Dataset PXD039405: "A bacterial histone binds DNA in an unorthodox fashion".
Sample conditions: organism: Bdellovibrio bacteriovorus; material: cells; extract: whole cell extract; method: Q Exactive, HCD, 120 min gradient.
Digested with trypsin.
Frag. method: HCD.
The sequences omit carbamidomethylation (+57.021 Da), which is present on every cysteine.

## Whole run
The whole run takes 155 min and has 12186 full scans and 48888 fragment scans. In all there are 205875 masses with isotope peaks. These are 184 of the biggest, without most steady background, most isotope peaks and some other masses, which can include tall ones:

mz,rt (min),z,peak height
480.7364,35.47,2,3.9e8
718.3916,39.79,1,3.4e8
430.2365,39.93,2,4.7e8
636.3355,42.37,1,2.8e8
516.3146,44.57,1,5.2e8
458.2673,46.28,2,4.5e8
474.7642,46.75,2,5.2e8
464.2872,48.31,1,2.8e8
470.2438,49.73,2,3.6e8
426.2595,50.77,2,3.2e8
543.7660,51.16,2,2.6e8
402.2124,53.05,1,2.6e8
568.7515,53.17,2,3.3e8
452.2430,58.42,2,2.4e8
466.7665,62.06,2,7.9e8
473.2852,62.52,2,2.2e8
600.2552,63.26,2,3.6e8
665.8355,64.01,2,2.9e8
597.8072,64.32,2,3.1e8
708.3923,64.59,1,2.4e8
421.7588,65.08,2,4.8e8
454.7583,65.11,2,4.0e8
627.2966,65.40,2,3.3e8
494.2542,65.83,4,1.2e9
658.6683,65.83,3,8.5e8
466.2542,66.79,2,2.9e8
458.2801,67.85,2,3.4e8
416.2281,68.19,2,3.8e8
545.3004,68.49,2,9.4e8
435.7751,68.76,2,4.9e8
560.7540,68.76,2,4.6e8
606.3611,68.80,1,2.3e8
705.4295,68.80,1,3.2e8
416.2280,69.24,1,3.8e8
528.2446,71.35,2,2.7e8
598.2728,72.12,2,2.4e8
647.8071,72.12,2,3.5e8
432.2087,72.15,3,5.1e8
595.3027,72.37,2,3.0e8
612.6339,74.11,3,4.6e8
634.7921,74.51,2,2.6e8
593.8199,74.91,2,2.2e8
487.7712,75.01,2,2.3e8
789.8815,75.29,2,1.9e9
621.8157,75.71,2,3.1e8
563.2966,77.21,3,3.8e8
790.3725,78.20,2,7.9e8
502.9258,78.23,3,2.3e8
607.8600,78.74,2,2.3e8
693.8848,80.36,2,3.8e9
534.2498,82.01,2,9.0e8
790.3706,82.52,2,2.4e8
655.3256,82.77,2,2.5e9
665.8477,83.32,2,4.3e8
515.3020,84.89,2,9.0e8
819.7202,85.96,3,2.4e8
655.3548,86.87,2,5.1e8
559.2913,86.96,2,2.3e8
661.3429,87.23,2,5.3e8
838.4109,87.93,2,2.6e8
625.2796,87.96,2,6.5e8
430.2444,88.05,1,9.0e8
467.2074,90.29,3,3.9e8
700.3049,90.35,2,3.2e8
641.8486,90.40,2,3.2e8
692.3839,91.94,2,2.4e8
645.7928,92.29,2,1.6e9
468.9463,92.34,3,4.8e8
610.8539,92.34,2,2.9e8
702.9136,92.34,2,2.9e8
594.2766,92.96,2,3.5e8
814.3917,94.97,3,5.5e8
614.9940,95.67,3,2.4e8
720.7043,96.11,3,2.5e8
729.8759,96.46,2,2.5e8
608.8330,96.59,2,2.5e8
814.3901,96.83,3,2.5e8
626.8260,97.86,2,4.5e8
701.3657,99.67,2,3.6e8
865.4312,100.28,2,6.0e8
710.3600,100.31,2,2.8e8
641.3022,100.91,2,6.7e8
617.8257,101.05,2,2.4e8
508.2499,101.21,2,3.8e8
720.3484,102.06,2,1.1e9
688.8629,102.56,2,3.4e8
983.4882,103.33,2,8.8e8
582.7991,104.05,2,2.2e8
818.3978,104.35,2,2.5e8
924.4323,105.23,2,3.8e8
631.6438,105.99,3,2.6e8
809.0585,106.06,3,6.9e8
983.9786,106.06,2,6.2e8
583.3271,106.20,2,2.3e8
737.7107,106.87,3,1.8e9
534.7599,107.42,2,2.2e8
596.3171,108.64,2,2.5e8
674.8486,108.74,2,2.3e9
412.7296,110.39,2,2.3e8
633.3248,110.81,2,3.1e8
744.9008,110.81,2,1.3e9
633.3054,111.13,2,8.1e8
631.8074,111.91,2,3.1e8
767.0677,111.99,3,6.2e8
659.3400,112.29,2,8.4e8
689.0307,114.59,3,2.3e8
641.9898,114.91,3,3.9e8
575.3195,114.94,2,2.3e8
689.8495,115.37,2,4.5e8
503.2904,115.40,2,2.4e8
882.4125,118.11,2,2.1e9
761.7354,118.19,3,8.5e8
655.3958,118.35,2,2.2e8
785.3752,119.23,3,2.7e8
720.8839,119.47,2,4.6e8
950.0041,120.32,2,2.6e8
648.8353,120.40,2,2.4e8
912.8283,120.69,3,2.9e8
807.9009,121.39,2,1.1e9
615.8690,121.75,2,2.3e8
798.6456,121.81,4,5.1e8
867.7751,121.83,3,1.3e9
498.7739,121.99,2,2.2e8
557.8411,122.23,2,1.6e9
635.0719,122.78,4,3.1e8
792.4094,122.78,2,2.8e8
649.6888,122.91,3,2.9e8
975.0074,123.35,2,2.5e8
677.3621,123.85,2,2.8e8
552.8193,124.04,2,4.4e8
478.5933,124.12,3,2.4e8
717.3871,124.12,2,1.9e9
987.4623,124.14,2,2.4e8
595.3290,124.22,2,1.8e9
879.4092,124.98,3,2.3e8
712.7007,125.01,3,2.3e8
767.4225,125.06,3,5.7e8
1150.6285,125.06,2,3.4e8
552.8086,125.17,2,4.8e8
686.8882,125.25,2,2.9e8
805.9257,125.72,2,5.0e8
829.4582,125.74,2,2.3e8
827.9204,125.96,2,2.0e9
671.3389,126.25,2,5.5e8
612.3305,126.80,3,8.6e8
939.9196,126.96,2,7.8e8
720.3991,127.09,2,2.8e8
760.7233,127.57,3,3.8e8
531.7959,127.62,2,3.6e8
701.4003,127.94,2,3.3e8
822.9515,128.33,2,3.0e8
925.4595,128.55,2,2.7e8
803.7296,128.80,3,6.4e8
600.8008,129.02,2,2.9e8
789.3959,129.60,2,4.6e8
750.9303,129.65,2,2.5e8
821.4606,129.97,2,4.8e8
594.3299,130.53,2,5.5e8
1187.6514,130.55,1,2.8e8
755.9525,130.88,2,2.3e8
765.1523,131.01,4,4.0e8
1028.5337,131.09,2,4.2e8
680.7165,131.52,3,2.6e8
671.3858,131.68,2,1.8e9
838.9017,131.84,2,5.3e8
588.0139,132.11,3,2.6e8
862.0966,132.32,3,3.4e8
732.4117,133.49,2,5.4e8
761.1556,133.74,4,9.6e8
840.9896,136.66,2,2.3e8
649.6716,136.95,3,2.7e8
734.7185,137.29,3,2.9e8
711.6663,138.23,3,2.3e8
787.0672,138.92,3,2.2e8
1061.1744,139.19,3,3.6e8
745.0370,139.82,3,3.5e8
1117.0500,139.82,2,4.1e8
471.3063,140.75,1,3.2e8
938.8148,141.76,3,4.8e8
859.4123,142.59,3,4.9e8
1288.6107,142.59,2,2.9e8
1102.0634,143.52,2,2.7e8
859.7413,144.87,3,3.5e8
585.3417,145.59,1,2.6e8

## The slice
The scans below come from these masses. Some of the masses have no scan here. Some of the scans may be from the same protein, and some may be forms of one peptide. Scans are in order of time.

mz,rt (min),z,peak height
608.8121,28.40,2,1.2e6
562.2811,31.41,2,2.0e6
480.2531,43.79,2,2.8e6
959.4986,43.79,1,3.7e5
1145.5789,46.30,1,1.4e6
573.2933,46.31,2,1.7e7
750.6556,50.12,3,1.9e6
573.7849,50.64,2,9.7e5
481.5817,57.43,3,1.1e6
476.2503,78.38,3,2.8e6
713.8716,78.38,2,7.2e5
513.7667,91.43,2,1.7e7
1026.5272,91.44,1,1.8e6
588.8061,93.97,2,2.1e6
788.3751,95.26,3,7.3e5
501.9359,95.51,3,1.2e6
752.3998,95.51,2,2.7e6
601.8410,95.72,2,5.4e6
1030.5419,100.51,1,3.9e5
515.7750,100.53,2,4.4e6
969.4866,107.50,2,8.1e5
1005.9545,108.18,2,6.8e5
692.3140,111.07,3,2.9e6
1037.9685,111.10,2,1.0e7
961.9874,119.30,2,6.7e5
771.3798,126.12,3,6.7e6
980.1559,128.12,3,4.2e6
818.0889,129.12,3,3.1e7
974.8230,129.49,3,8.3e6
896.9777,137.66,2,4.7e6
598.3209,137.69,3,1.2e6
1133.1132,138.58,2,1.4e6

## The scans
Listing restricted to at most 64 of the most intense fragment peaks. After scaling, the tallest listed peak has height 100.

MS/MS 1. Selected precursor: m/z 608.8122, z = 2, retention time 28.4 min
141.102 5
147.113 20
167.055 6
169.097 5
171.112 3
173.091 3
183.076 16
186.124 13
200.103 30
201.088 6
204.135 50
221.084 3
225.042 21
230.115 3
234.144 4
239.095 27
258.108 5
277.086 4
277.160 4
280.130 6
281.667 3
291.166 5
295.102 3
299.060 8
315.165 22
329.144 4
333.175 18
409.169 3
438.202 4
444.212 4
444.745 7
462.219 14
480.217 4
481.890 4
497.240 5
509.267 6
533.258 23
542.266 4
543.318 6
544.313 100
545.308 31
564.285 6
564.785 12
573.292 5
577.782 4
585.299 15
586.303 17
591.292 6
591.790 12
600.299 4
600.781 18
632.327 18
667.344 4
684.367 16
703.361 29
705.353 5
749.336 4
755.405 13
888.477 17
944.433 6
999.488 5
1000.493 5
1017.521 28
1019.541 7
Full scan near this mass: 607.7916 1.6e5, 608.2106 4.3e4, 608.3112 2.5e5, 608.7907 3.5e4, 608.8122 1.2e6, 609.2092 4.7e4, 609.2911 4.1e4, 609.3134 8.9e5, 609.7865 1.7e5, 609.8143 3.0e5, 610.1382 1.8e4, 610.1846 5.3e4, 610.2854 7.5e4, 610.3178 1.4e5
Matched peaks: 147.113: y1, 173.091: a2, 183.076: b2-H2O, 201.088: b2, 329.144: b3, 444.212: y4-H2O, 444.745: y8++, 462.219: y4, 564.285: y10-H2O++, 564.785: y10-NH3++, 573.292: y10++, 600.299: p-NH3++, 755.405: b7, 888.477: y8
First choice: AEQQAKVDAEK
Certainty: 30%
Close rivals: something unlisted, probability 70%
Source protein: Periplasmic chaperone PpiD (ppiD, P0ADY1, Escherichia coli), if the peptide is right

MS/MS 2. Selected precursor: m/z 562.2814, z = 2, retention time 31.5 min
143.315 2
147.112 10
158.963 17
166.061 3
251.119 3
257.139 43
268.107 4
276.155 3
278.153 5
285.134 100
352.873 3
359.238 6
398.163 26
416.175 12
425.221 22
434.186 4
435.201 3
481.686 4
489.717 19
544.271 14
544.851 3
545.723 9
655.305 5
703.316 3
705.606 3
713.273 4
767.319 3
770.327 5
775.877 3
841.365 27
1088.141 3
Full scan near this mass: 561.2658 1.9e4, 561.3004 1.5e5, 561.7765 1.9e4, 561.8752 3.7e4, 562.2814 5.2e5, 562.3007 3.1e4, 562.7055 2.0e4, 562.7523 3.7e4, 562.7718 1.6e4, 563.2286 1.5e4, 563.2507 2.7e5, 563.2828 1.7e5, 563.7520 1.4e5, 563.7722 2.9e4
Matched peaks: no assignments
First choice: unassigned

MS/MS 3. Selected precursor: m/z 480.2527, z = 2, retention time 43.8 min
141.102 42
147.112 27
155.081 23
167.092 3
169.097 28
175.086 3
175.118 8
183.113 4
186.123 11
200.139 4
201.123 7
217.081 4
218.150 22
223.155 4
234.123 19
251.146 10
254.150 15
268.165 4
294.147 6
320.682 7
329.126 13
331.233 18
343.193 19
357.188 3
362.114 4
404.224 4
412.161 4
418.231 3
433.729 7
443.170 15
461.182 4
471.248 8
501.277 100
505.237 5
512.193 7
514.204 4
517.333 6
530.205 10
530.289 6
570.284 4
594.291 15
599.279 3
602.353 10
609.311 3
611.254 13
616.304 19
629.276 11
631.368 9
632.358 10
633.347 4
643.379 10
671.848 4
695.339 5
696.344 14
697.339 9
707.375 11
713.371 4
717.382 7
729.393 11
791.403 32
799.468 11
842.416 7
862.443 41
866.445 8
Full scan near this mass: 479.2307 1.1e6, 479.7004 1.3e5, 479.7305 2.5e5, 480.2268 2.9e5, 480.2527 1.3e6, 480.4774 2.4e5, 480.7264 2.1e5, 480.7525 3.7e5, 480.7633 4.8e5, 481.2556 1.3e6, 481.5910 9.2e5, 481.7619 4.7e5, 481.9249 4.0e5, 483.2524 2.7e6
Matched peaks: 141.102: a2, 147.112: y1, 169.097: b2, 200.139: y2-H2O, 201.123: y2-NH3, 218.150: y2, 329.126: b3, 331.233: y3, 362.114: internal-CNS, 443.170: b4, 461.182: internal-CNSV, 471.248: p-H2O++, 512.193: b5-H2O, 517.333: y5, 530.205: b5, 611.254: b6-H2O, 629.276: b6, 791.403: y7, 862.443: y8
First choice: PACNSVLAK
Certainty: 99%
Source protein: Uncharacterized protein (Bd2685, Q6MJT3)

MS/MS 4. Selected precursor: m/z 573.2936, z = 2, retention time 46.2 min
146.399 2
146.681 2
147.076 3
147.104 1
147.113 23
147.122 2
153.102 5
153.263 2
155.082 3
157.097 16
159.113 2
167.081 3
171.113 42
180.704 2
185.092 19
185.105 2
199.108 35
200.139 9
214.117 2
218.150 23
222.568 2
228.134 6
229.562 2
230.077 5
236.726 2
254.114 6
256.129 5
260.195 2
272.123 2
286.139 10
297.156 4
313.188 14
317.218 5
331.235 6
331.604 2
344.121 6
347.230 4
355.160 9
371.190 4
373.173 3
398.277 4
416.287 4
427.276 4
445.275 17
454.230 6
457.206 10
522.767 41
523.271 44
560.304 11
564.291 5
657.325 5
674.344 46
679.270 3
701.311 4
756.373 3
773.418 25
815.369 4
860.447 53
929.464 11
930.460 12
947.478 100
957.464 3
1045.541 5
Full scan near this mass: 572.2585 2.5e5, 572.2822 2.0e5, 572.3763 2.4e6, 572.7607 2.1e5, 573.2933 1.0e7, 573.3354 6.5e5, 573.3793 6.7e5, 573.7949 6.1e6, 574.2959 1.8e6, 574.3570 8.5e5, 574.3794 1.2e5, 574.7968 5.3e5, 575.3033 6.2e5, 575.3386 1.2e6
Matched peaks: 147.113: y1, 157.097: internal-PS-CO, 167.081: internal-PS-H2O, 171.113: a2, 185.092: internal-PS, 199.108: b2, 200.139: y2-H2O, 214.117: internal-VN, 218.150: y2, 228.134: internal-NL, 230.077: internal-ND, 254.114: internal-PSS-H2O, 272.123: internal-PSS, 286.139: b3, 331.235: y3, 344.121: internal-NDN, 355.160: b4-H2O, 371.190: internal-PSSV, 373.173: b4, 445.275: y4, 454.230: b5-H2O, 457.206: internal-NDNL, 522.767: y10++, 523.271: y10++ M+1, 560.304: y5, 564.291: p-H2O++, 657.325: y6-NH3, 674.344: y6, 701.311: b7, 773.418: y7, 860.447: y8, 929.464: y9-H2O, 930.460: y9-NH3, 947.478: y9
First choice: TPSSVNDNLAK
Certainty: 99%
Source protein: Uncharacterized protein (Bd2685, Q6MJT3)

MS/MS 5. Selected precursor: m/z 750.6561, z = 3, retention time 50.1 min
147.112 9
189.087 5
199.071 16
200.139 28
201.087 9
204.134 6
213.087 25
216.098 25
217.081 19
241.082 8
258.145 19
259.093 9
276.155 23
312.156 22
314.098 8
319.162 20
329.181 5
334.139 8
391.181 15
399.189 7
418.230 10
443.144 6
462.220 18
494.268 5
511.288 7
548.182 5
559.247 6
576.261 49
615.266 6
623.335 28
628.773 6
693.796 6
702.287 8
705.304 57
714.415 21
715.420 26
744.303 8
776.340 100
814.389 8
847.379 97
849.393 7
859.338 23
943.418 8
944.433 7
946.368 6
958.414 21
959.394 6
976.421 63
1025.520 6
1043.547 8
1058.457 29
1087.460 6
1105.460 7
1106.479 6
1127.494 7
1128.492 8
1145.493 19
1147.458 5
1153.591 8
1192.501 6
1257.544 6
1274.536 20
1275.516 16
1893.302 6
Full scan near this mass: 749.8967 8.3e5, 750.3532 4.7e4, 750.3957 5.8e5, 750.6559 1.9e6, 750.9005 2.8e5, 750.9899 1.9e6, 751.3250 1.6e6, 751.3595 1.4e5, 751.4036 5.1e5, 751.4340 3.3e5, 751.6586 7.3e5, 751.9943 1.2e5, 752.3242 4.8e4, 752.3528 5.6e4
Matched peaks: 147.112: y1, 189.087: internal-SE-CO, 199.071: internal-SE-H2O, 200.139: b2, 201.087: internal-EA, 213.087: internal-PD, 217.081: internal-SE, 241.082: internal-EE-H2O, 258.145: y2-H2O, 259.093: internal-EE, 276.155: y2, 312.156: internal-PDV, 391.181: y3, 399.189: b8-NH3++, 462.220: y4, 494.268: b5-NH3, 511.288: b5, 576.261: y5, 628.773: b12-H2O++, 702.287: b13++, 705.304: y6, 776.340: y7, 814.389: b8, 847.379: y8, 958.414: y9-H2O, 959.394: y9-NH3, 976.421: y9, 1058.457: b10, 1087.460: y10-H2O, 1105.460: y10, 1127.494: b11-H2O, 1128.492: b11-H2O M+1, 1145.493: b11, 1192.501: y11, 1274.536: b12
First choice: AKPDVSSEEDSEEAAENADEK
Certainty: 99%
Source protein: Uncharacterized protein (Bd2685, Q6MJT3)

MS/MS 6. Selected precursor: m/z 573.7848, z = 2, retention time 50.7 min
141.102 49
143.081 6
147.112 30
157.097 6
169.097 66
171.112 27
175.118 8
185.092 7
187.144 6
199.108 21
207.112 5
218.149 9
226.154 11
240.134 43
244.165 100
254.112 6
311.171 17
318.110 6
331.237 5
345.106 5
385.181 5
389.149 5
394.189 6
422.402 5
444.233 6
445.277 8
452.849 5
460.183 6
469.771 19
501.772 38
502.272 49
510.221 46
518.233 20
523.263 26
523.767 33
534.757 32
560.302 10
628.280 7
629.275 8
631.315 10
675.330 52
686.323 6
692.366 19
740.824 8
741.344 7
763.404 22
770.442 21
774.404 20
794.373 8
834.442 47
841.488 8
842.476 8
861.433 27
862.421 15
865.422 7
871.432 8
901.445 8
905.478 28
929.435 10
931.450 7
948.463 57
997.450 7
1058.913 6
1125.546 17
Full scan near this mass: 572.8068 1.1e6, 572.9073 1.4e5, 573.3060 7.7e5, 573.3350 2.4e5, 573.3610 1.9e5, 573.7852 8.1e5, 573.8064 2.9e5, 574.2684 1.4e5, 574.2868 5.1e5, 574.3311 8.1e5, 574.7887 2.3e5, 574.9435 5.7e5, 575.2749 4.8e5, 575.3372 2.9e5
Relative to scan 4, the neutral mass is about 0.98 Da heavier. Recurring here: scan 4's b2, y1, y2, y3, y4 and y5. Shifted by that mass, divided by the ion's charge: that scan's y6 to 675.330, y7 to 774.404, y8 to 861.433, y9 to 948.463, y10++ to 523.263.
Matched peaks: 147.112: y1, 171.112: a2, 199.108: b2, 218.149: y2, 331.237: y3, 345.106: internal-N(+0.98)DN, 445.277: y4, 523.263: y10++, 523.767: y10++ M+1, 560.302: y5, 675.330: y6, 774.404: y7, 861.433: y8, 929.435: b9, 931.450: y9-NH3, 948.463: y9
First choice: TPSSVN(+0.98)DNLAK
Certainty: 98%
Source protein: Uncharacterized protein (Bd2685, Q6MJT3)

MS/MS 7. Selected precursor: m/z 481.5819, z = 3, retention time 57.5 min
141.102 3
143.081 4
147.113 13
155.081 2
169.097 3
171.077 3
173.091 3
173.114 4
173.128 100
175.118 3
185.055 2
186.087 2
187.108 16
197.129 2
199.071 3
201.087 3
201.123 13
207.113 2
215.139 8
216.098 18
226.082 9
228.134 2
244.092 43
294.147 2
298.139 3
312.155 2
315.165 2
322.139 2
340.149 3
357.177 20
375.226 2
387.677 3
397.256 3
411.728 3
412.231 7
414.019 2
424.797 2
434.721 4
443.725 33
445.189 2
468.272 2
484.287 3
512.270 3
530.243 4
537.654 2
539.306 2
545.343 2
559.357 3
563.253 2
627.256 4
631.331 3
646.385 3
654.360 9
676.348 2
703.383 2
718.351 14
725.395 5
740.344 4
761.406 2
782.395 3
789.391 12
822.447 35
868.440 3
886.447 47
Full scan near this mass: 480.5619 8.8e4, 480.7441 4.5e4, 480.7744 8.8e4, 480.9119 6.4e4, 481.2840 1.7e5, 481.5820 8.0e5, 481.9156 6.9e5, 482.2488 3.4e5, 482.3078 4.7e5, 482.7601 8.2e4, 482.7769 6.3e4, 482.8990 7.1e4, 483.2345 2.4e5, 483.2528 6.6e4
Matched peaks: 141.102: internal-PA-CO, 147.113: y1, 169.097: internal-PA, 173.128: a2, 201.123: b2, 216.098: internal-NE-CO, 226.082: internal-NE-H2O, 228.134: internal-LN, 244.092: internal-NE, 298.139: b3-NH3, 315.165: b3, 357.177: internal-LNE, 397.256: y3, 411.728: y8-CH4SO++, 434.721: y8-H2O++, 443.725: y8++, 484.287: y4, 627.256: internal-PASM(+15.99)SH, 631.331: y5, 654.360: y6-CH4SO, 718.351: y6, 725.395: y7-CH4SO, 789.391: y7, 822.447: y8-CH4SO, 868.440: y8-H2O, 886.447: y8
First choice: SLNELPASM(+15.99)SHLK
Certainty: 99%
Source protein: Uncharacterized RNA methyltransferase Bd2056 (Bd2056, Q6MLF5)

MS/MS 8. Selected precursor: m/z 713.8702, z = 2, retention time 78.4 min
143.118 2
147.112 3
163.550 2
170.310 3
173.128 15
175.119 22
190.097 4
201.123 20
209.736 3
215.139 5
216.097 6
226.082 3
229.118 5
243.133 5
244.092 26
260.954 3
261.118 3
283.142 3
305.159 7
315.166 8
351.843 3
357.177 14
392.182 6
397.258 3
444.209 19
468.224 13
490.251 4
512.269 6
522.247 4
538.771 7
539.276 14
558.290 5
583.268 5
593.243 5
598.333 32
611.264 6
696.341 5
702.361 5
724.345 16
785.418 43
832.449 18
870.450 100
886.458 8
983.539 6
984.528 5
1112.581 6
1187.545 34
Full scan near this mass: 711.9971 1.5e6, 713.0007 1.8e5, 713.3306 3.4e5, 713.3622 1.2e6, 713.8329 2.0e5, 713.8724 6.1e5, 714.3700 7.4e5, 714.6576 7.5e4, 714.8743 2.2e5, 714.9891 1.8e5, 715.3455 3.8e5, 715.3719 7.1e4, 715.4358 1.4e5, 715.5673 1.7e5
Against scan 7, this peptide measures about 16.00 Da lighter. The peaks in common include that scan's b2, b3, y1 and y3. Moved by the same mass: scan 7's y6 to 702.361, y8 to 870.450.
Matched peaks: 147.112: y1, 173.128: a2, 201.123: b2, 315.166: b3, 357.177: internal-LNE, 397.258: y3, 444.209: b4, 539.276: b5-H2O, 611.264: internal-PASMSH, 702.361: y6, 870.450: y8, 983.539: y9, 1112.581: y10
First choice: SLNELPASMSHLK
Certainty: 99%
Source protein: Uncharacterized RNA methyltransferase Bd2056 (Bd2056, Q6MLF5)

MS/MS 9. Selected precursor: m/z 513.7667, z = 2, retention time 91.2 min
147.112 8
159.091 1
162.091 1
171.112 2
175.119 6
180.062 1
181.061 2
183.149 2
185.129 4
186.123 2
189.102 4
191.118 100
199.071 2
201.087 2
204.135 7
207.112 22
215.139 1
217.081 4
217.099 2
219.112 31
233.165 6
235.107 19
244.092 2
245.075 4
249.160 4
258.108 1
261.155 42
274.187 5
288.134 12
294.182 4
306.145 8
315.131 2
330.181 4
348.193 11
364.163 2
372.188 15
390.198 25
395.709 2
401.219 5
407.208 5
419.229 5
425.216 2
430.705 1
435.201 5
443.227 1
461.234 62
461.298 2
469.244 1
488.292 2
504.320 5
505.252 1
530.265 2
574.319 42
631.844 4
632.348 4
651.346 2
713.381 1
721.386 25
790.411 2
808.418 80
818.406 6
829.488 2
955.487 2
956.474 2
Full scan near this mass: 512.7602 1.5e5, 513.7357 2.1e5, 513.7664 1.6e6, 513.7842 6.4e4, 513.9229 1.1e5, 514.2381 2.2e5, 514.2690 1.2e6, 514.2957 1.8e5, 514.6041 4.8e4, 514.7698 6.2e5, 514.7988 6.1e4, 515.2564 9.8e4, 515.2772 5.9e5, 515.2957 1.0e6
Matched peaks: 147.112: y1, 185.129: internal-IA, 186.123: y2-H2O, 191.118: a2, 201.087: internal-AE, 204.135: y2, 207.112: internal-FS-CO, 217.099: internal-FS-H2O, 219.112: b2, 235.107: internal-FS, 244.092: internal-EGG, 258.108: internal-AEG, 261.155: y3, 288.134: b3-H2O, 306.145: b3, 315.131: internal-AEGG, 330.181: internal-SFI-H2O, 348.193: internal-SFI, 372.188: y4-H2O, 390.198: y4, 395.709: y8-H2O++, 419.229: internal-SFIA, 435.201: b4-H2O, 443.227: y5-H2O, 461.234: y5, 469.244: y9-H2O++, 505.252: p-NH3++, 574.319: y6, 721.386: y7, 790.411: y8-H2O, 808.418: y8, 955.487: y9
First choice: AFSFIAEGGK
Certainty: 99%
Source protein: Uncharacterized protein (Bd2685, Q6MJT3)

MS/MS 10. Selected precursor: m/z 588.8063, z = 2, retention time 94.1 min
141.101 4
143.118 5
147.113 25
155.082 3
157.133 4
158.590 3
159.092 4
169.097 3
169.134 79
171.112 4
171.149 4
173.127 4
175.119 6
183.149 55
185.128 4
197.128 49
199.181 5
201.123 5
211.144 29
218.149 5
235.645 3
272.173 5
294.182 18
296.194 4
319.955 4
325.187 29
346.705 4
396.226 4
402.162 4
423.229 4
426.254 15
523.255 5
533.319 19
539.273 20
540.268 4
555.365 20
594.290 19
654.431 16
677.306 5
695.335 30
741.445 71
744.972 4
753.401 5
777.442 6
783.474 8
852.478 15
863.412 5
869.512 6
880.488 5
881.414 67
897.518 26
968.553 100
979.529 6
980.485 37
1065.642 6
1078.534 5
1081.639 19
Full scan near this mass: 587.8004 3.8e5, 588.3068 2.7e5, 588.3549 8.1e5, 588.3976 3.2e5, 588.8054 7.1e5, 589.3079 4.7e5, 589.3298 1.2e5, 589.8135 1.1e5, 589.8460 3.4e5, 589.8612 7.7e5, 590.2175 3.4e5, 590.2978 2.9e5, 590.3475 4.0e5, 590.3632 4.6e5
Matched peaks: 147.113: y1, 159.092: Imm-W, 169.134: a2, 197.128: b2, 294.182: y2, 296.194: b3, 402.162: internal-TGNE, 423.229: y3, 539.273: y9++, 594.290: y5, 695.335: y6, 863.412: y7-H2O, 881.414: y7, 980.485: y8
First choice: VPVWTGNEFK
Certainty: 99%
Source protein: Uncharacterized RNA methyltransferase Bd2056 (Bd2056, Q6MLF5)

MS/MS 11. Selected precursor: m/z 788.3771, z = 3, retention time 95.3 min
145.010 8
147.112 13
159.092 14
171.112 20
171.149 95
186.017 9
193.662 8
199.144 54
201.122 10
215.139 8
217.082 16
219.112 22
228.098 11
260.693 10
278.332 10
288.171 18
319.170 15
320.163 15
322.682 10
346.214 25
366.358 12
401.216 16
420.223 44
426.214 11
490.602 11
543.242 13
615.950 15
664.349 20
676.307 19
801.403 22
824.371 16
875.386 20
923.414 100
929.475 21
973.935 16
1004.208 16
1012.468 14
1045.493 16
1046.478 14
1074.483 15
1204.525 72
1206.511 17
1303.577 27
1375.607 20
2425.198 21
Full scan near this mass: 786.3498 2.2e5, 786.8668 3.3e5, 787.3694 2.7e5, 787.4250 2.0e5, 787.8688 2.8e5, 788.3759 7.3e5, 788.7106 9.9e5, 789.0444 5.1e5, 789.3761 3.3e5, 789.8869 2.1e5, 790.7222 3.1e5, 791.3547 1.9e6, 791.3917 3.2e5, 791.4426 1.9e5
Matched peaks: 171.112: internal-AV, 171.149: a2, 199.144: b2, 215.139: internal-LT, 217.082: internal-SE, 219.112: internal-FA, 319.170: y3, 320.163: internal-FAT, 346.214: b3, 420.223: y4, 543.242: internal-PTGSEA, 664.349: y6, 801.403: y7, 824.371: y15++, 923.414: y17++, 929.475: y8, 973.935: y18++, 1074.483: y20-NH3++, 1204.525: y10, 1303.577: y11
First choice: VVFATPTGSEAVCDQHMLTGSR
Certainty: 99%
Source protein: ThiJ/PfpI family protein (pfpI, Q6MPC7)

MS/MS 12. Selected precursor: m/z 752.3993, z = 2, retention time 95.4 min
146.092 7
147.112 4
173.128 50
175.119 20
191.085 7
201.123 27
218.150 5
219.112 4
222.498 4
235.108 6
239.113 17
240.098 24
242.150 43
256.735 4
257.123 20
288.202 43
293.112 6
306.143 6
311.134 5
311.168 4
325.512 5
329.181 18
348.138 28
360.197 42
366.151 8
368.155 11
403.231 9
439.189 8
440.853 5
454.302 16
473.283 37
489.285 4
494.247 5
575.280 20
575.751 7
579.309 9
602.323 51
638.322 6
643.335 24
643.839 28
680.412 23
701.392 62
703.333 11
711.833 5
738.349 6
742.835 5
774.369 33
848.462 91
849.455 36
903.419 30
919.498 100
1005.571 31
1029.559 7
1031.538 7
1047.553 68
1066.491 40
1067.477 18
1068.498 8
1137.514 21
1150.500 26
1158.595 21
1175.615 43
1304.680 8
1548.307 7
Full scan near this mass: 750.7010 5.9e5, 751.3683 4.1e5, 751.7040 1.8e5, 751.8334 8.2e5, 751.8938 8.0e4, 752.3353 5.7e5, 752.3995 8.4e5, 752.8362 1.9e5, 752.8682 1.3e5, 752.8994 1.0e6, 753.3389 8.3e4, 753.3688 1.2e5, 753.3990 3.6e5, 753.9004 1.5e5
Matched peaks: 173.128: a2, 175.119: y1, 201.123: b2, 219.112: internal-AF, 242.150: internal-LQ, 257.123: internal-QQ, 311.168: b3-H2O, 329.181: b3, 360.197: y3, 473.283: y4, 579.309: y10-H2O++, 602.323: y5, 638.322: b6-H2O, 643.335: y11-H2O++, 643.839: y11-H2O++ M+1, 701.392: y6, 848.462: y7, 919.498: y8, 1047.553: y9, 1158.595: y10-NH3, 1175.615: y10
First choice: SLQQQAFVEIGQR
Certainty: 99%
Source protein: Uncharacterized RNA methyltransferase Bd2056 (Bd2056, Q6MLF5)
Probably mixed in: MSFAYEAQGDDLR (2+), giving 288.202: y2, 403.231: y3, 575.280: y5, 703.333: y6, 774.369: y7, 903.419: y8, 1137.514: y10

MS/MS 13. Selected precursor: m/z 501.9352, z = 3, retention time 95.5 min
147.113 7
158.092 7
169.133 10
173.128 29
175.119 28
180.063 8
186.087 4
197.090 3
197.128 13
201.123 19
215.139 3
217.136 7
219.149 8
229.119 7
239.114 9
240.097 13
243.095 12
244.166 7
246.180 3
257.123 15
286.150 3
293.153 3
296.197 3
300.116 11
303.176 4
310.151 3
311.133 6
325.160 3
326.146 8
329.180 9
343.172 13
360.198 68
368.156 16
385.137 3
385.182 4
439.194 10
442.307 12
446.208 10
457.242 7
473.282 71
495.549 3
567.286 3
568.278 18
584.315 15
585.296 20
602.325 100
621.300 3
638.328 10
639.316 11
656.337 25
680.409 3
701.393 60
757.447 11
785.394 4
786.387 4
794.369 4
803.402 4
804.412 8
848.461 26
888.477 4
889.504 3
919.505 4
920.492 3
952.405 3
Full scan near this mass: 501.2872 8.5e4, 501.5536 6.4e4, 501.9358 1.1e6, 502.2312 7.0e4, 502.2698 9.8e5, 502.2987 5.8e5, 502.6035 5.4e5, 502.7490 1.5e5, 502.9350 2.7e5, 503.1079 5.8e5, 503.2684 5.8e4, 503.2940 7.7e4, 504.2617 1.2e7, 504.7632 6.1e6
The same neutral mass as scan 12, in a different charge state and at about the same time. The peaks in common include scan 12's b3, y1, y3, y4, y5, y6, y7 and y8.
Matched peaks: 158.092: y1-NH3, 173.128: a2, 175.119: y1, 186.087: internal-GQ, 201.123: b2, 229.119: internal-VE, 257.123: internal-QQ, 286.150: y2-NH3, 293.153: y5-NH3++, 303.176: y2, 329.180: b3, 343.172: y3-NH3, 360.198: y3, 385.182: internal-QQQ, 457.242: b4, 473.282: y4, 567.286: b5-H2O, 568.278: b5-NH3, 584.315: y5-H2O, 585.296: b5, 602.325: y5, 638.328: b6-H2O, 639.316: b6-NH3, 656.337: b6, 701.393: y6, 785.394: b7-H2O, 803.402: b7, 848.461: y7, 919.505: y8
First choice: SLQQQAFVEIGQR
Certainty: 99%
Source protein: Uncharacterized RNA methyltransferase Bd2056 (Bd2056, Q6MLF5)

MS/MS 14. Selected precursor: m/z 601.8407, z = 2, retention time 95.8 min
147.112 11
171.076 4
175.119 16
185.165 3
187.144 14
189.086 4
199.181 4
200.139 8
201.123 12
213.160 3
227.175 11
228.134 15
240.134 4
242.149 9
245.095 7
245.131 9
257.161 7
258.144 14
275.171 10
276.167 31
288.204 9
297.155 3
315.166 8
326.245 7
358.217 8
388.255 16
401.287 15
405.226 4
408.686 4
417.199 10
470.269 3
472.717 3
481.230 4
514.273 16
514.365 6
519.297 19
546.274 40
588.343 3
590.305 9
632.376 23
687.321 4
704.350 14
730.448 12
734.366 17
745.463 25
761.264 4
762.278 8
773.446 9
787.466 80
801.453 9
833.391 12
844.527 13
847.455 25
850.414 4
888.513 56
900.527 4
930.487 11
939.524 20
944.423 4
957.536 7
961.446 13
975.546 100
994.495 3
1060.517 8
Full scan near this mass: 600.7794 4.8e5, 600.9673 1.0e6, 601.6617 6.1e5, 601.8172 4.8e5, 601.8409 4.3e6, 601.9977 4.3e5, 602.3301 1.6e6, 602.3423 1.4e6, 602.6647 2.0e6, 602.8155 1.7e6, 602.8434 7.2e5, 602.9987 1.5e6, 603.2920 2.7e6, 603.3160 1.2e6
Matched peaks: 175.119: y1, 200.139: a3, 228.134: b3, 240.134: internal-GIS-H2O, 258.144: internal-GIS, 288.204: y2, 297.155: b4-H2O, 315.166: b4, 401.287: y3, 514.365: y4, 730.448: y6, 787.466: y7, 888.513: y8, 957.536: y9-H2O, 975.546: y9
First choice: GGISTGESILLR
Certainty: 99%
Source protein: Chorismate synthase (aroC, Q6MHP7)

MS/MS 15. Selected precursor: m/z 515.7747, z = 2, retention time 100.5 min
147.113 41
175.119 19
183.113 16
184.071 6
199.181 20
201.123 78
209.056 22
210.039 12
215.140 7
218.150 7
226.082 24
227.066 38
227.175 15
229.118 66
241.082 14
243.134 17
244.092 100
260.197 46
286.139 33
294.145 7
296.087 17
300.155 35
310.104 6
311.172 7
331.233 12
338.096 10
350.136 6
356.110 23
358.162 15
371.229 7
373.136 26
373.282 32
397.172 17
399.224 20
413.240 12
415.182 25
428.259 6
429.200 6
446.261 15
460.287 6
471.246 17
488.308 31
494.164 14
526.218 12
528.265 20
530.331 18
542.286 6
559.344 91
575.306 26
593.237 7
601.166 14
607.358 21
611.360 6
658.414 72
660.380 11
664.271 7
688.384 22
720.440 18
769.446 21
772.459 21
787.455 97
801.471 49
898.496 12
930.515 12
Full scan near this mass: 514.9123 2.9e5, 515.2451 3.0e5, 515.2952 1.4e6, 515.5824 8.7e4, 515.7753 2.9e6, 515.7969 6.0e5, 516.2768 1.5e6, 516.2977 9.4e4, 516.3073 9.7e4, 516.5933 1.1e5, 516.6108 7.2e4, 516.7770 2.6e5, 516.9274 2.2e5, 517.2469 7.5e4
Matched peaks: 147.113: y1, 199.181: internal-LL-CO, 226.082: b2-H2O, 227.066: b2-NH3, 227.175: internal-LL, 244.092: b2, 260.197: y2, 286.139: internal-VAD, 300.155: internal-EVA, 356.110: b3-NH3, 373.136: b3, 373.282: y3, 399.224: internal-VADL, 413.240: internal-ADLL, 415.182: internal-EVAD, 488.308: y4, 526.218: b5-NH3, 559.344: y5, 658.414: y6, 769.446: y7-H2O, 787.455: y7, 898.496: y8-NH3
First choice: DQEVADLLK
Certainty: 99%
Source protein: Chorismate synthase (aroC, Q6MHP7)
Probably mixed in: VELIEDLAK (2+), giving 218.150: y2, 229.118: b2, 331.233: y3, 446.261: y4, 575.306: y5, 688.384: y6, 801.471: y7, 930.515: y8

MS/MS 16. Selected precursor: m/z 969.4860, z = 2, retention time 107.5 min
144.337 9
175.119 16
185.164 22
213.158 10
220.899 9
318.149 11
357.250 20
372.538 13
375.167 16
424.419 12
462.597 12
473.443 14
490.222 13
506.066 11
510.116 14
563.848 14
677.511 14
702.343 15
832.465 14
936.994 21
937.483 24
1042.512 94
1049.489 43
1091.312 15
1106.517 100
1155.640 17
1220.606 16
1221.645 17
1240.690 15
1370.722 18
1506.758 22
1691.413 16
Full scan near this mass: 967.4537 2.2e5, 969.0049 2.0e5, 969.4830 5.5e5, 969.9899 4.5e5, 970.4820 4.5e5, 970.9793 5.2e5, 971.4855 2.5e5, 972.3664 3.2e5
Matched peaks: 175.119: y1, 185.164: a2, 213.158: b2, 490.222: y4, 702.343: b7-NH3, 832.465: b8, 937.483: p-CH4SO++, 1042.512: y10-CH4SO, 1049.489: y9, 1106.517: y10
First choice: VIGYASQIGPM(+15.99)TLTDAER
Certainty: 90%
Source protein: Chorismate synthase (aroC, Q6MHP7)

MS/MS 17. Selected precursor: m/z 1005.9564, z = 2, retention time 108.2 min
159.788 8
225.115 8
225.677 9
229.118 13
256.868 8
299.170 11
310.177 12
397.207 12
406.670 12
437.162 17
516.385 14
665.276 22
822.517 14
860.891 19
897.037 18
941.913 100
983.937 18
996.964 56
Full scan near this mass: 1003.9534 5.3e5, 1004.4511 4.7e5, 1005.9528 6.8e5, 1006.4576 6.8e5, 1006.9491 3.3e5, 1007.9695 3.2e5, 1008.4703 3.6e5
Matched peaks: no assignments
First choice: unassigned

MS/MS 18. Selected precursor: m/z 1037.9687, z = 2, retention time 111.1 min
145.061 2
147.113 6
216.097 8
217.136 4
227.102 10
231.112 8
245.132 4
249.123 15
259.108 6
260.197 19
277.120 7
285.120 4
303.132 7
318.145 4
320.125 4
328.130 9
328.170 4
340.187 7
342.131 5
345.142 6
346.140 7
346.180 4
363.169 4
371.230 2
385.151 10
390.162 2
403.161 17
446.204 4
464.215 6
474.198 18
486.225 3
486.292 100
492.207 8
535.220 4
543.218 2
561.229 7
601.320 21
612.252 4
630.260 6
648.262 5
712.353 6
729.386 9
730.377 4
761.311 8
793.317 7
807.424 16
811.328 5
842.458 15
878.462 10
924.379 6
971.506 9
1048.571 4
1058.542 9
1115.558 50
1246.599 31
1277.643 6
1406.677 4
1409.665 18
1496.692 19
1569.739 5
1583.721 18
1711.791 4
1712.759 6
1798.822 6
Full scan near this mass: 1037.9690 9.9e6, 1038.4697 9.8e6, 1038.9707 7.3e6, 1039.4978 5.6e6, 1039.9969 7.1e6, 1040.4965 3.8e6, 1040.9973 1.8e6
Matched peaks: 145.061: internal-SG, 147.113: y1, 216.097: internal-SGA, 227.102: internal-PE, 249.123: a2, 259.108: b2-H2O, 260.197: y2, 277.120: b2, 303.132: internal-SGAS, 340.187: internal-PEI, 342.131: internal-DPE, 346.140: b3-H2O, 363.169: internal-FSGA, 371.230: y3-H2O, 403.161: b4-H2O, 464.215: a5, 474.198: b5-H2O, 486.292: y4, 492.207: b5, 561.229: b6-H2O, 601.320: y5, 648.262: b7-H2O, 712.353: y6-NH3, 729.386: y6, 811.328: b8-H2O, 842.458: y7, 971.506: y8, 1058.542: y9, 1115.558: y10, 1246.599: y11, 1409.665: y12, 1496.692: y13, 1583.721: y14, 1711.791: y16, 1798.822: y17
First choice: EFSGASSYMGSELQDPEIK
Certainty: 99%
Source protein: Uncharacterized protein (Bd2685, Q6MJT3)

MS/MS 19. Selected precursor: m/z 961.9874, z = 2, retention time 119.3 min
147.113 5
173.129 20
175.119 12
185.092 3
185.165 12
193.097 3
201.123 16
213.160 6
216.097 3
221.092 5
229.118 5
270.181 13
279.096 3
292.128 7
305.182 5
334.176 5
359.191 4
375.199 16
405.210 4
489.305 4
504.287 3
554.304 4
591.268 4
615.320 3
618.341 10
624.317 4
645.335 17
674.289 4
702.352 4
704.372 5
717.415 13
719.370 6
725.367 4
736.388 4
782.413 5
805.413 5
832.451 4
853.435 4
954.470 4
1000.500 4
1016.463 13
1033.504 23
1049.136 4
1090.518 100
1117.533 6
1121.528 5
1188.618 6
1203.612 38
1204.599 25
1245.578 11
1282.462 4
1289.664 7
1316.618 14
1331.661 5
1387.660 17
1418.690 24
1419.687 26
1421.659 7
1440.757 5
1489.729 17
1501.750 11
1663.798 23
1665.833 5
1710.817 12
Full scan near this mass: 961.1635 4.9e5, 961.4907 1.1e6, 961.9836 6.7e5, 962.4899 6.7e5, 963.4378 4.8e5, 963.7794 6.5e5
Matched peaks: 175.119: y1, 185.165: a2, 193.097: internal-GY-CO, 213.160: b2, 216.097: internal-SQ, 221.092: internal-GY, 270.181: b3, 292.128: internal-GYA, 334.176: internal-IGY, 375.199: y3, 405.210: internal-IGYA, 504.287: b5, 591.268: y5, 702.352: b7-NH3, 719.370: b7, 805.413: y7, 832.451: b8, 1016.463: y9-NH3, 1033.504: y9, 1090.518: y10, 1203.612: y11, 1331.661: y12, 1418.690: y13, 1419.687: y13 M+1, 1489.729: y14
First choice: VIGYASQIGPMTLTDAER isolated at M+1
Certainty: 99%
Source protein: Chorismate synthase (aroC, Q6MHP7)

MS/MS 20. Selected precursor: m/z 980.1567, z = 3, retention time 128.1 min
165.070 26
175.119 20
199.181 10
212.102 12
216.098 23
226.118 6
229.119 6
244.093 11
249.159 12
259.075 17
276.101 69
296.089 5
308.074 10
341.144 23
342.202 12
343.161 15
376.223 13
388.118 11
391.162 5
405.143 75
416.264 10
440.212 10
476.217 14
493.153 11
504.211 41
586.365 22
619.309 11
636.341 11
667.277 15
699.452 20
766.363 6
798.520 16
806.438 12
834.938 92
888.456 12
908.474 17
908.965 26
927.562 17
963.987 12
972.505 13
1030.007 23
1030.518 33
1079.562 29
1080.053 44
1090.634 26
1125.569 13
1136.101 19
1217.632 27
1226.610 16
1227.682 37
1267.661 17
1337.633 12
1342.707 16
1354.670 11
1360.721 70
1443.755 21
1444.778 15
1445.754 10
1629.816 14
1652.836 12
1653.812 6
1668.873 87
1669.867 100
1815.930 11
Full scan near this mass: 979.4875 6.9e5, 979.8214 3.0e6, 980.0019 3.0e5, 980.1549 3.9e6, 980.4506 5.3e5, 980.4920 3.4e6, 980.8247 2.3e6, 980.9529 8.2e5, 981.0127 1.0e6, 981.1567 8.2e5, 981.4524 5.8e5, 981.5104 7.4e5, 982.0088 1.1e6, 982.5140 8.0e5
Matched peaks: 175.119: y1, 212.102: b2-CH4SO, 216.098: internal-DQ-CO, 226.118: internal-PQ, 229.119: internal-EV, 244.093: internal-DQ, 259.075: b2-NH3, 276.101: b2, 341.144: b3-CH4SO, 342.202: internal-EVL, 343.161: internal-VDQ, 376.223: internal-VYI, 388.118: b3-NH3, 391.162: internal-DQF, 405.143: b3, 416.264: y3, 440.212: b4-CH4SO, 476.217: a4, 504.211: b4, 586.365: y5, 667.277: b5, 699.452: y6, 798.520: y7, 834.938: y14++, 908.474: y15++, 927.562: y8, 963.987: y16-NH3++, 972.505: y16++, 1030.007: y17++, 1079.562: y18++, 1090.634: y9, 1136.101: y19++, 1217.632: y20++, 1227.682: y10, 1342.707: y11, 1443.755: y12, 1668.873: y14, 1669.867: y14 M+1, 1815.930: y15
First choice: M(+15.99)QEVYIVDQFPQTDHYEVLGLLQR isolated at M+1
Certainty: 99%
Source protein: Uncharacterized RNA methyltransferase Bd2056 (Bd2056, Q6MLF5)

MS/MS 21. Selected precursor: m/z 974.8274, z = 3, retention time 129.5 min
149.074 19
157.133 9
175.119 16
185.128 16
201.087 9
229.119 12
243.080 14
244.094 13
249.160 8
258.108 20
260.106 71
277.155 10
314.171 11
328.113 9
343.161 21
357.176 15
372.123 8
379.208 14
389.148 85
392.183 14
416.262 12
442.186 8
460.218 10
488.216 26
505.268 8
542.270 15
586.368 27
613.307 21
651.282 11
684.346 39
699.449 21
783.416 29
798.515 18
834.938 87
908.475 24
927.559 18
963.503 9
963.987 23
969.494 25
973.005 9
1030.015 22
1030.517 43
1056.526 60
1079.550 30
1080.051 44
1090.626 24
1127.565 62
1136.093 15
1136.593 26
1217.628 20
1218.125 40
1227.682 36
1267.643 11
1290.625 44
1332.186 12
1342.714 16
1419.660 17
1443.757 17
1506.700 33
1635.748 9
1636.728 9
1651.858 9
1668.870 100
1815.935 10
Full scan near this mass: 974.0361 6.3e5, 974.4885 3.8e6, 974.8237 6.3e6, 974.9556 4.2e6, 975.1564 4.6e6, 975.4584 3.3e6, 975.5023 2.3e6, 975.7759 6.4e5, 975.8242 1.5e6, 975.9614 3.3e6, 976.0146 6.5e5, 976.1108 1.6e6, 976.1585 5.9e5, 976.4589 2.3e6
Matched peaks: 175.119: y1, 229.119: internal-EV, 243.080: b2-NH3, 244.094: internal-DQ, 249.160: internal-YI-CO, 258.108: internal-QE, 260.106: b2, 277.155: internal-YI, 343.161: internal-VDQ, 357.176: internal-QEV, 372.123: b3-NH3, 389.148: b3, 392.183: internal-EVY, 416.262: y3, 488.216: b4, 505.268: internal-EVYI, 586.368: y5, 651.282: b5, 699.449: y6, 798.515: y7, 834.938: y14++, 908.475: y15++, 927.559: y8, 963.503: y16-H2O++, 963.987: y16-NH3++, 1030.015: y17++, 1030.517: y17++ M+1, 1079.550: y18++, 1080.051: y18++ M+1, 1090.626: y9, 1136.093: y19++, 1136.593: y19++ M+1, 1217.628: y20++, 1218.125: y20++ M+1, 1227.682: y10, 1342.714: y11, 1443.757: y12, 1651.858: y14-NH3, 1668.870: y14, 1815.935: y15
First choice: MQEVYIVDQFPQTDHYEVLGLLQR isolated at M+1
Certainty: 98%
Source protein: Uncharacterized RNA methyltransferase Bd2056 (Bd2056, Q6MLF5)

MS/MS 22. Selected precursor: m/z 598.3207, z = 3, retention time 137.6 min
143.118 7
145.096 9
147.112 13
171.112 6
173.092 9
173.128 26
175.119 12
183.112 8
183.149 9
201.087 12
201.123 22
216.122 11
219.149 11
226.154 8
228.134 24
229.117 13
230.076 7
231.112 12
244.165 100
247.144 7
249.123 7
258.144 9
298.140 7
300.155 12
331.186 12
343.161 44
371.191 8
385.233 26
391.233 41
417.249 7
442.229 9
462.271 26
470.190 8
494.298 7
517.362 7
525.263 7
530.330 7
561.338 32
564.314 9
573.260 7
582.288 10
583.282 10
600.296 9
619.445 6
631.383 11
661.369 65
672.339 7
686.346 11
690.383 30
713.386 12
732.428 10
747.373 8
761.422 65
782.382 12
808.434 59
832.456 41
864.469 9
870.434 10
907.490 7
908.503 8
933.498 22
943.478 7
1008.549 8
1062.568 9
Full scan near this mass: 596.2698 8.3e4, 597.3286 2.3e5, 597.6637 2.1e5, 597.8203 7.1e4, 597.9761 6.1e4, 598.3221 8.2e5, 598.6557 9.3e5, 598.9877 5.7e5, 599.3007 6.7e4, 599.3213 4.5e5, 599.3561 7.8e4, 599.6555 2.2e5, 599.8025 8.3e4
Matched peaks: 143.118: internal-GL-CO, 145.096: internal-TA-CO, 147.112: y1, 171.112: internal-GL, 173.092: internal-TA, 173.128: internal-LS-CO, 183.112: internal-LS-H2O, 201.087: internal-AE, 201.123: internal-LS, 226.154: y2-H2O, 228.134: b2, 229.117: internal-DL, 230.076: internal-ND, 231.112: internal-FT-H2O, 244.165: y2, 249.123: internal-FT, 258.144: internal-LSG, 300.155: internal-AEV, 343.161: b3, 371.191: internal-AAEV, 391.233: y3, 462.271: y4, 525.263: b5-H2O, 561.338: y5, 582.288: b6-H2O, 600.296: b6, 690.383: y6, 713.386: b7, 761.422: y7, 832.456: y8, 933.498: y9, 943.478: b9-H2O, 1062.568: y10-H2O
First choice: INDLSGLFTAAEVAFPK
Certainty: 99%
Source protein: Uncharacterized RNA methyltransferase Bd2056 (Bd2056, Q6MLF5)

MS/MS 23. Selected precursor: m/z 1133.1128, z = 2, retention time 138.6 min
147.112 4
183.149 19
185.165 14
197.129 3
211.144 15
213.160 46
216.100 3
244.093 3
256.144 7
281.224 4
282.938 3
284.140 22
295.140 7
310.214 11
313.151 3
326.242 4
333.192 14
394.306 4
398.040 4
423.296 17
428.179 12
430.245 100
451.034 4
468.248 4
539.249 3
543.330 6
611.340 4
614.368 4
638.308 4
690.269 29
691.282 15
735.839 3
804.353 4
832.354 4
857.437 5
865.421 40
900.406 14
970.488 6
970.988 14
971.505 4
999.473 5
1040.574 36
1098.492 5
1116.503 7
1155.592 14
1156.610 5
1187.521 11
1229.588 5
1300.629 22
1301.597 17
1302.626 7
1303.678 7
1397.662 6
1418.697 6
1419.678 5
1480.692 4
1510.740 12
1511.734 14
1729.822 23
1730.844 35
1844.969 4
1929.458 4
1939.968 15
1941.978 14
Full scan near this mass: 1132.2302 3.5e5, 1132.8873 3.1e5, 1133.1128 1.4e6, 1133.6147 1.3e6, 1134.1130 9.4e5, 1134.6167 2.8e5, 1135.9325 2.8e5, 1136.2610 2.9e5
Matched peaks: 147.112: y1, 183.149: internal-IP-CO, 185.165: a2, 211.144: internal-IP, 213.160: b2, 244.093: internal-QD, 256.144: internal-PW-CO, 284.140: internal-PW, 295.140: internal-PSQ-H2O, 313.151: internal-PSQ, 326.242: b3, 333.192: y2, 423.296: b4, 428.179: internal-PSQD, 430.245: y3, 543.330: y4, 611.340: internal-PTEVAI, 614.368: y5, 638.308: internal-PLPSQD, 690.269: internal-PSQDFD, 865.421: y15++, 970.488: y17++, 970.988: y17++ M+1, 1040.574: y9, 1155.592: y10, 1729.822: y15, 1939.968: y17
First choice: VLIPLPSQDFDPTEVAIPWK
Certainty: 99%
Source protein: ThiJ/PfpI family protein (pfpI, Q6MPC7)

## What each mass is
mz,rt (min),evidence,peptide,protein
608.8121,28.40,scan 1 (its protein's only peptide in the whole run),AEQQAKVDAEK (only a guess),"ppiD, if the peptide is right (rests on one peptide)"
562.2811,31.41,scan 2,not assigned,-
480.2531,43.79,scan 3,PACNSVLAK,Uncharacterized protein (Q6MJT3)
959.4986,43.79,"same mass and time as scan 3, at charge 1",PACNSVLAK,Uncharacterized protein (Q6MJT3)
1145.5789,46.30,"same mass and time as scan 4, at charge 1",TPSSVNDNLAK,Uncharacterized protein (Q6MJT3)
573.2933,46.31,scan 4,TPSSVNDNLAK,Uncharacterized protein (Q6MJT3)
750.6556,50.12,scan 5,AKPDVSSEEDSEEAAENADEK,Uncharacterized protein (Q6MJT3)
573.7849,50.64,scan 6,TPSSVN(+0.98)DNLAK,Uncharacterized protein (Q6MJT3)
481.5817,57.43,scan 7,SLNELPASM(+15.99)SHLK,Bd2056
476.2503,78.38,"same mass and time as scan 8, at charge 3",SLNELPASMSHLK,Bd2056
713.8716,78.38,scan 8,SLNELPASMSHLK,Bd2056
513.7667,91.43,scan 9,AFSFIAEGGK,Uncharacterized protein (Q6MJT3)
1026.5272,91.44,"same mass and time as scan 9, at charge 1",AFSFIAEGGK,Uncharacterized protein (Q6MJT3)
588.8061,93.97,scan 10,VPVWTGNEFK,Bd2056
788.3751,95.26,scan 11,VVFATPTGSEAVCDQHMLTGSR,pfpI
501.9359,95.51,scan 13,SLQQQAFVEIGQR,Bd2056
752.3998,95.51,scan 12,SLQQQAFVEIGQR,Bd2056
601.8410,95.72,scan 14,GGISTGESILLR,aroC
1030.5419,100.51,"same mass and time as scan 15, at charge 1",DQEVADLLK,aroC
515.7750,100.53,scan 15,DQEVADLLK,aroC
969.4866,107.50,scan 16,VIGYASQIGPM(+15.99)TLTDAER,aroC
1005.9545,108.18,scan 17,not assigned,-
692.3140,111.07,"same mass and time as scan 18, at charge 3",EFSGASSYMGSELQDPEIK,Uncharacterized protein (Q6MJT3)
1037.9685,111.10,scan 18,EFSGASSYMGSELQDPEIK,Uncharacterized protein (Q6MJT3)
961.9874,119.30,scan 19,VIGYASQIGPMTLTDAER isolated at M+1,aroC
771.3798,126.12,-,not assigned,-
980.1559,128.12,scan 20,M(+15.99)QEVYIVDQFPQTDHYEVLGLLQR isolated at M+1,Bd2056
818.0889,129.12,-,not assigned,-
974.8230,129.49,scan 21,MQEVYIVDQFPQTDHYEVLGLLQR isolated at M+1,Bd2056
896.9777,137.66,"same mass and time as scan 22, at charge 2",INDLSGLFTAAEVAFPK,Bd2056
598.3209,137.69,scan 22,INDLSGLFTAAEVAFPK,Bd2056
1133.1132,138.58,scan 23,VLIPLPSQDFDPTEVAIPWK,pfpI

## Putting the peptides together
- Scans 3, 4, 5, 6, 9 and 18: 5 peptides of Uncharacterized protein (Bd2685, Q6MJT3). These scans cover residues 36-45, 65-83 and 99-139 of its 152 residues.
- Scans 7, 8, 10, 12, 13, 20, 21 and 22: 5 peptides of Uncharacterized RNA methyltransferase Bd2056 (Bd2056, Q6MLF5). These scans cover residues 42-58, 158-170, 173-182, 274-286 and 362-385 of its 388 residues.
- Scans 11 and 23: 2 peptides of ThiJ/PfpI family protein (pfpI, Q6MPC7). These scans cover residues 12-31 and 40-61 of its 256 residues.
- Scans 14, 15, 16 and 19: 3 peptides of Chorismate synthase (aroC, Q6MHP7). These scans cover residues 157-174, 194-202 and 280-291 of its 341 residues.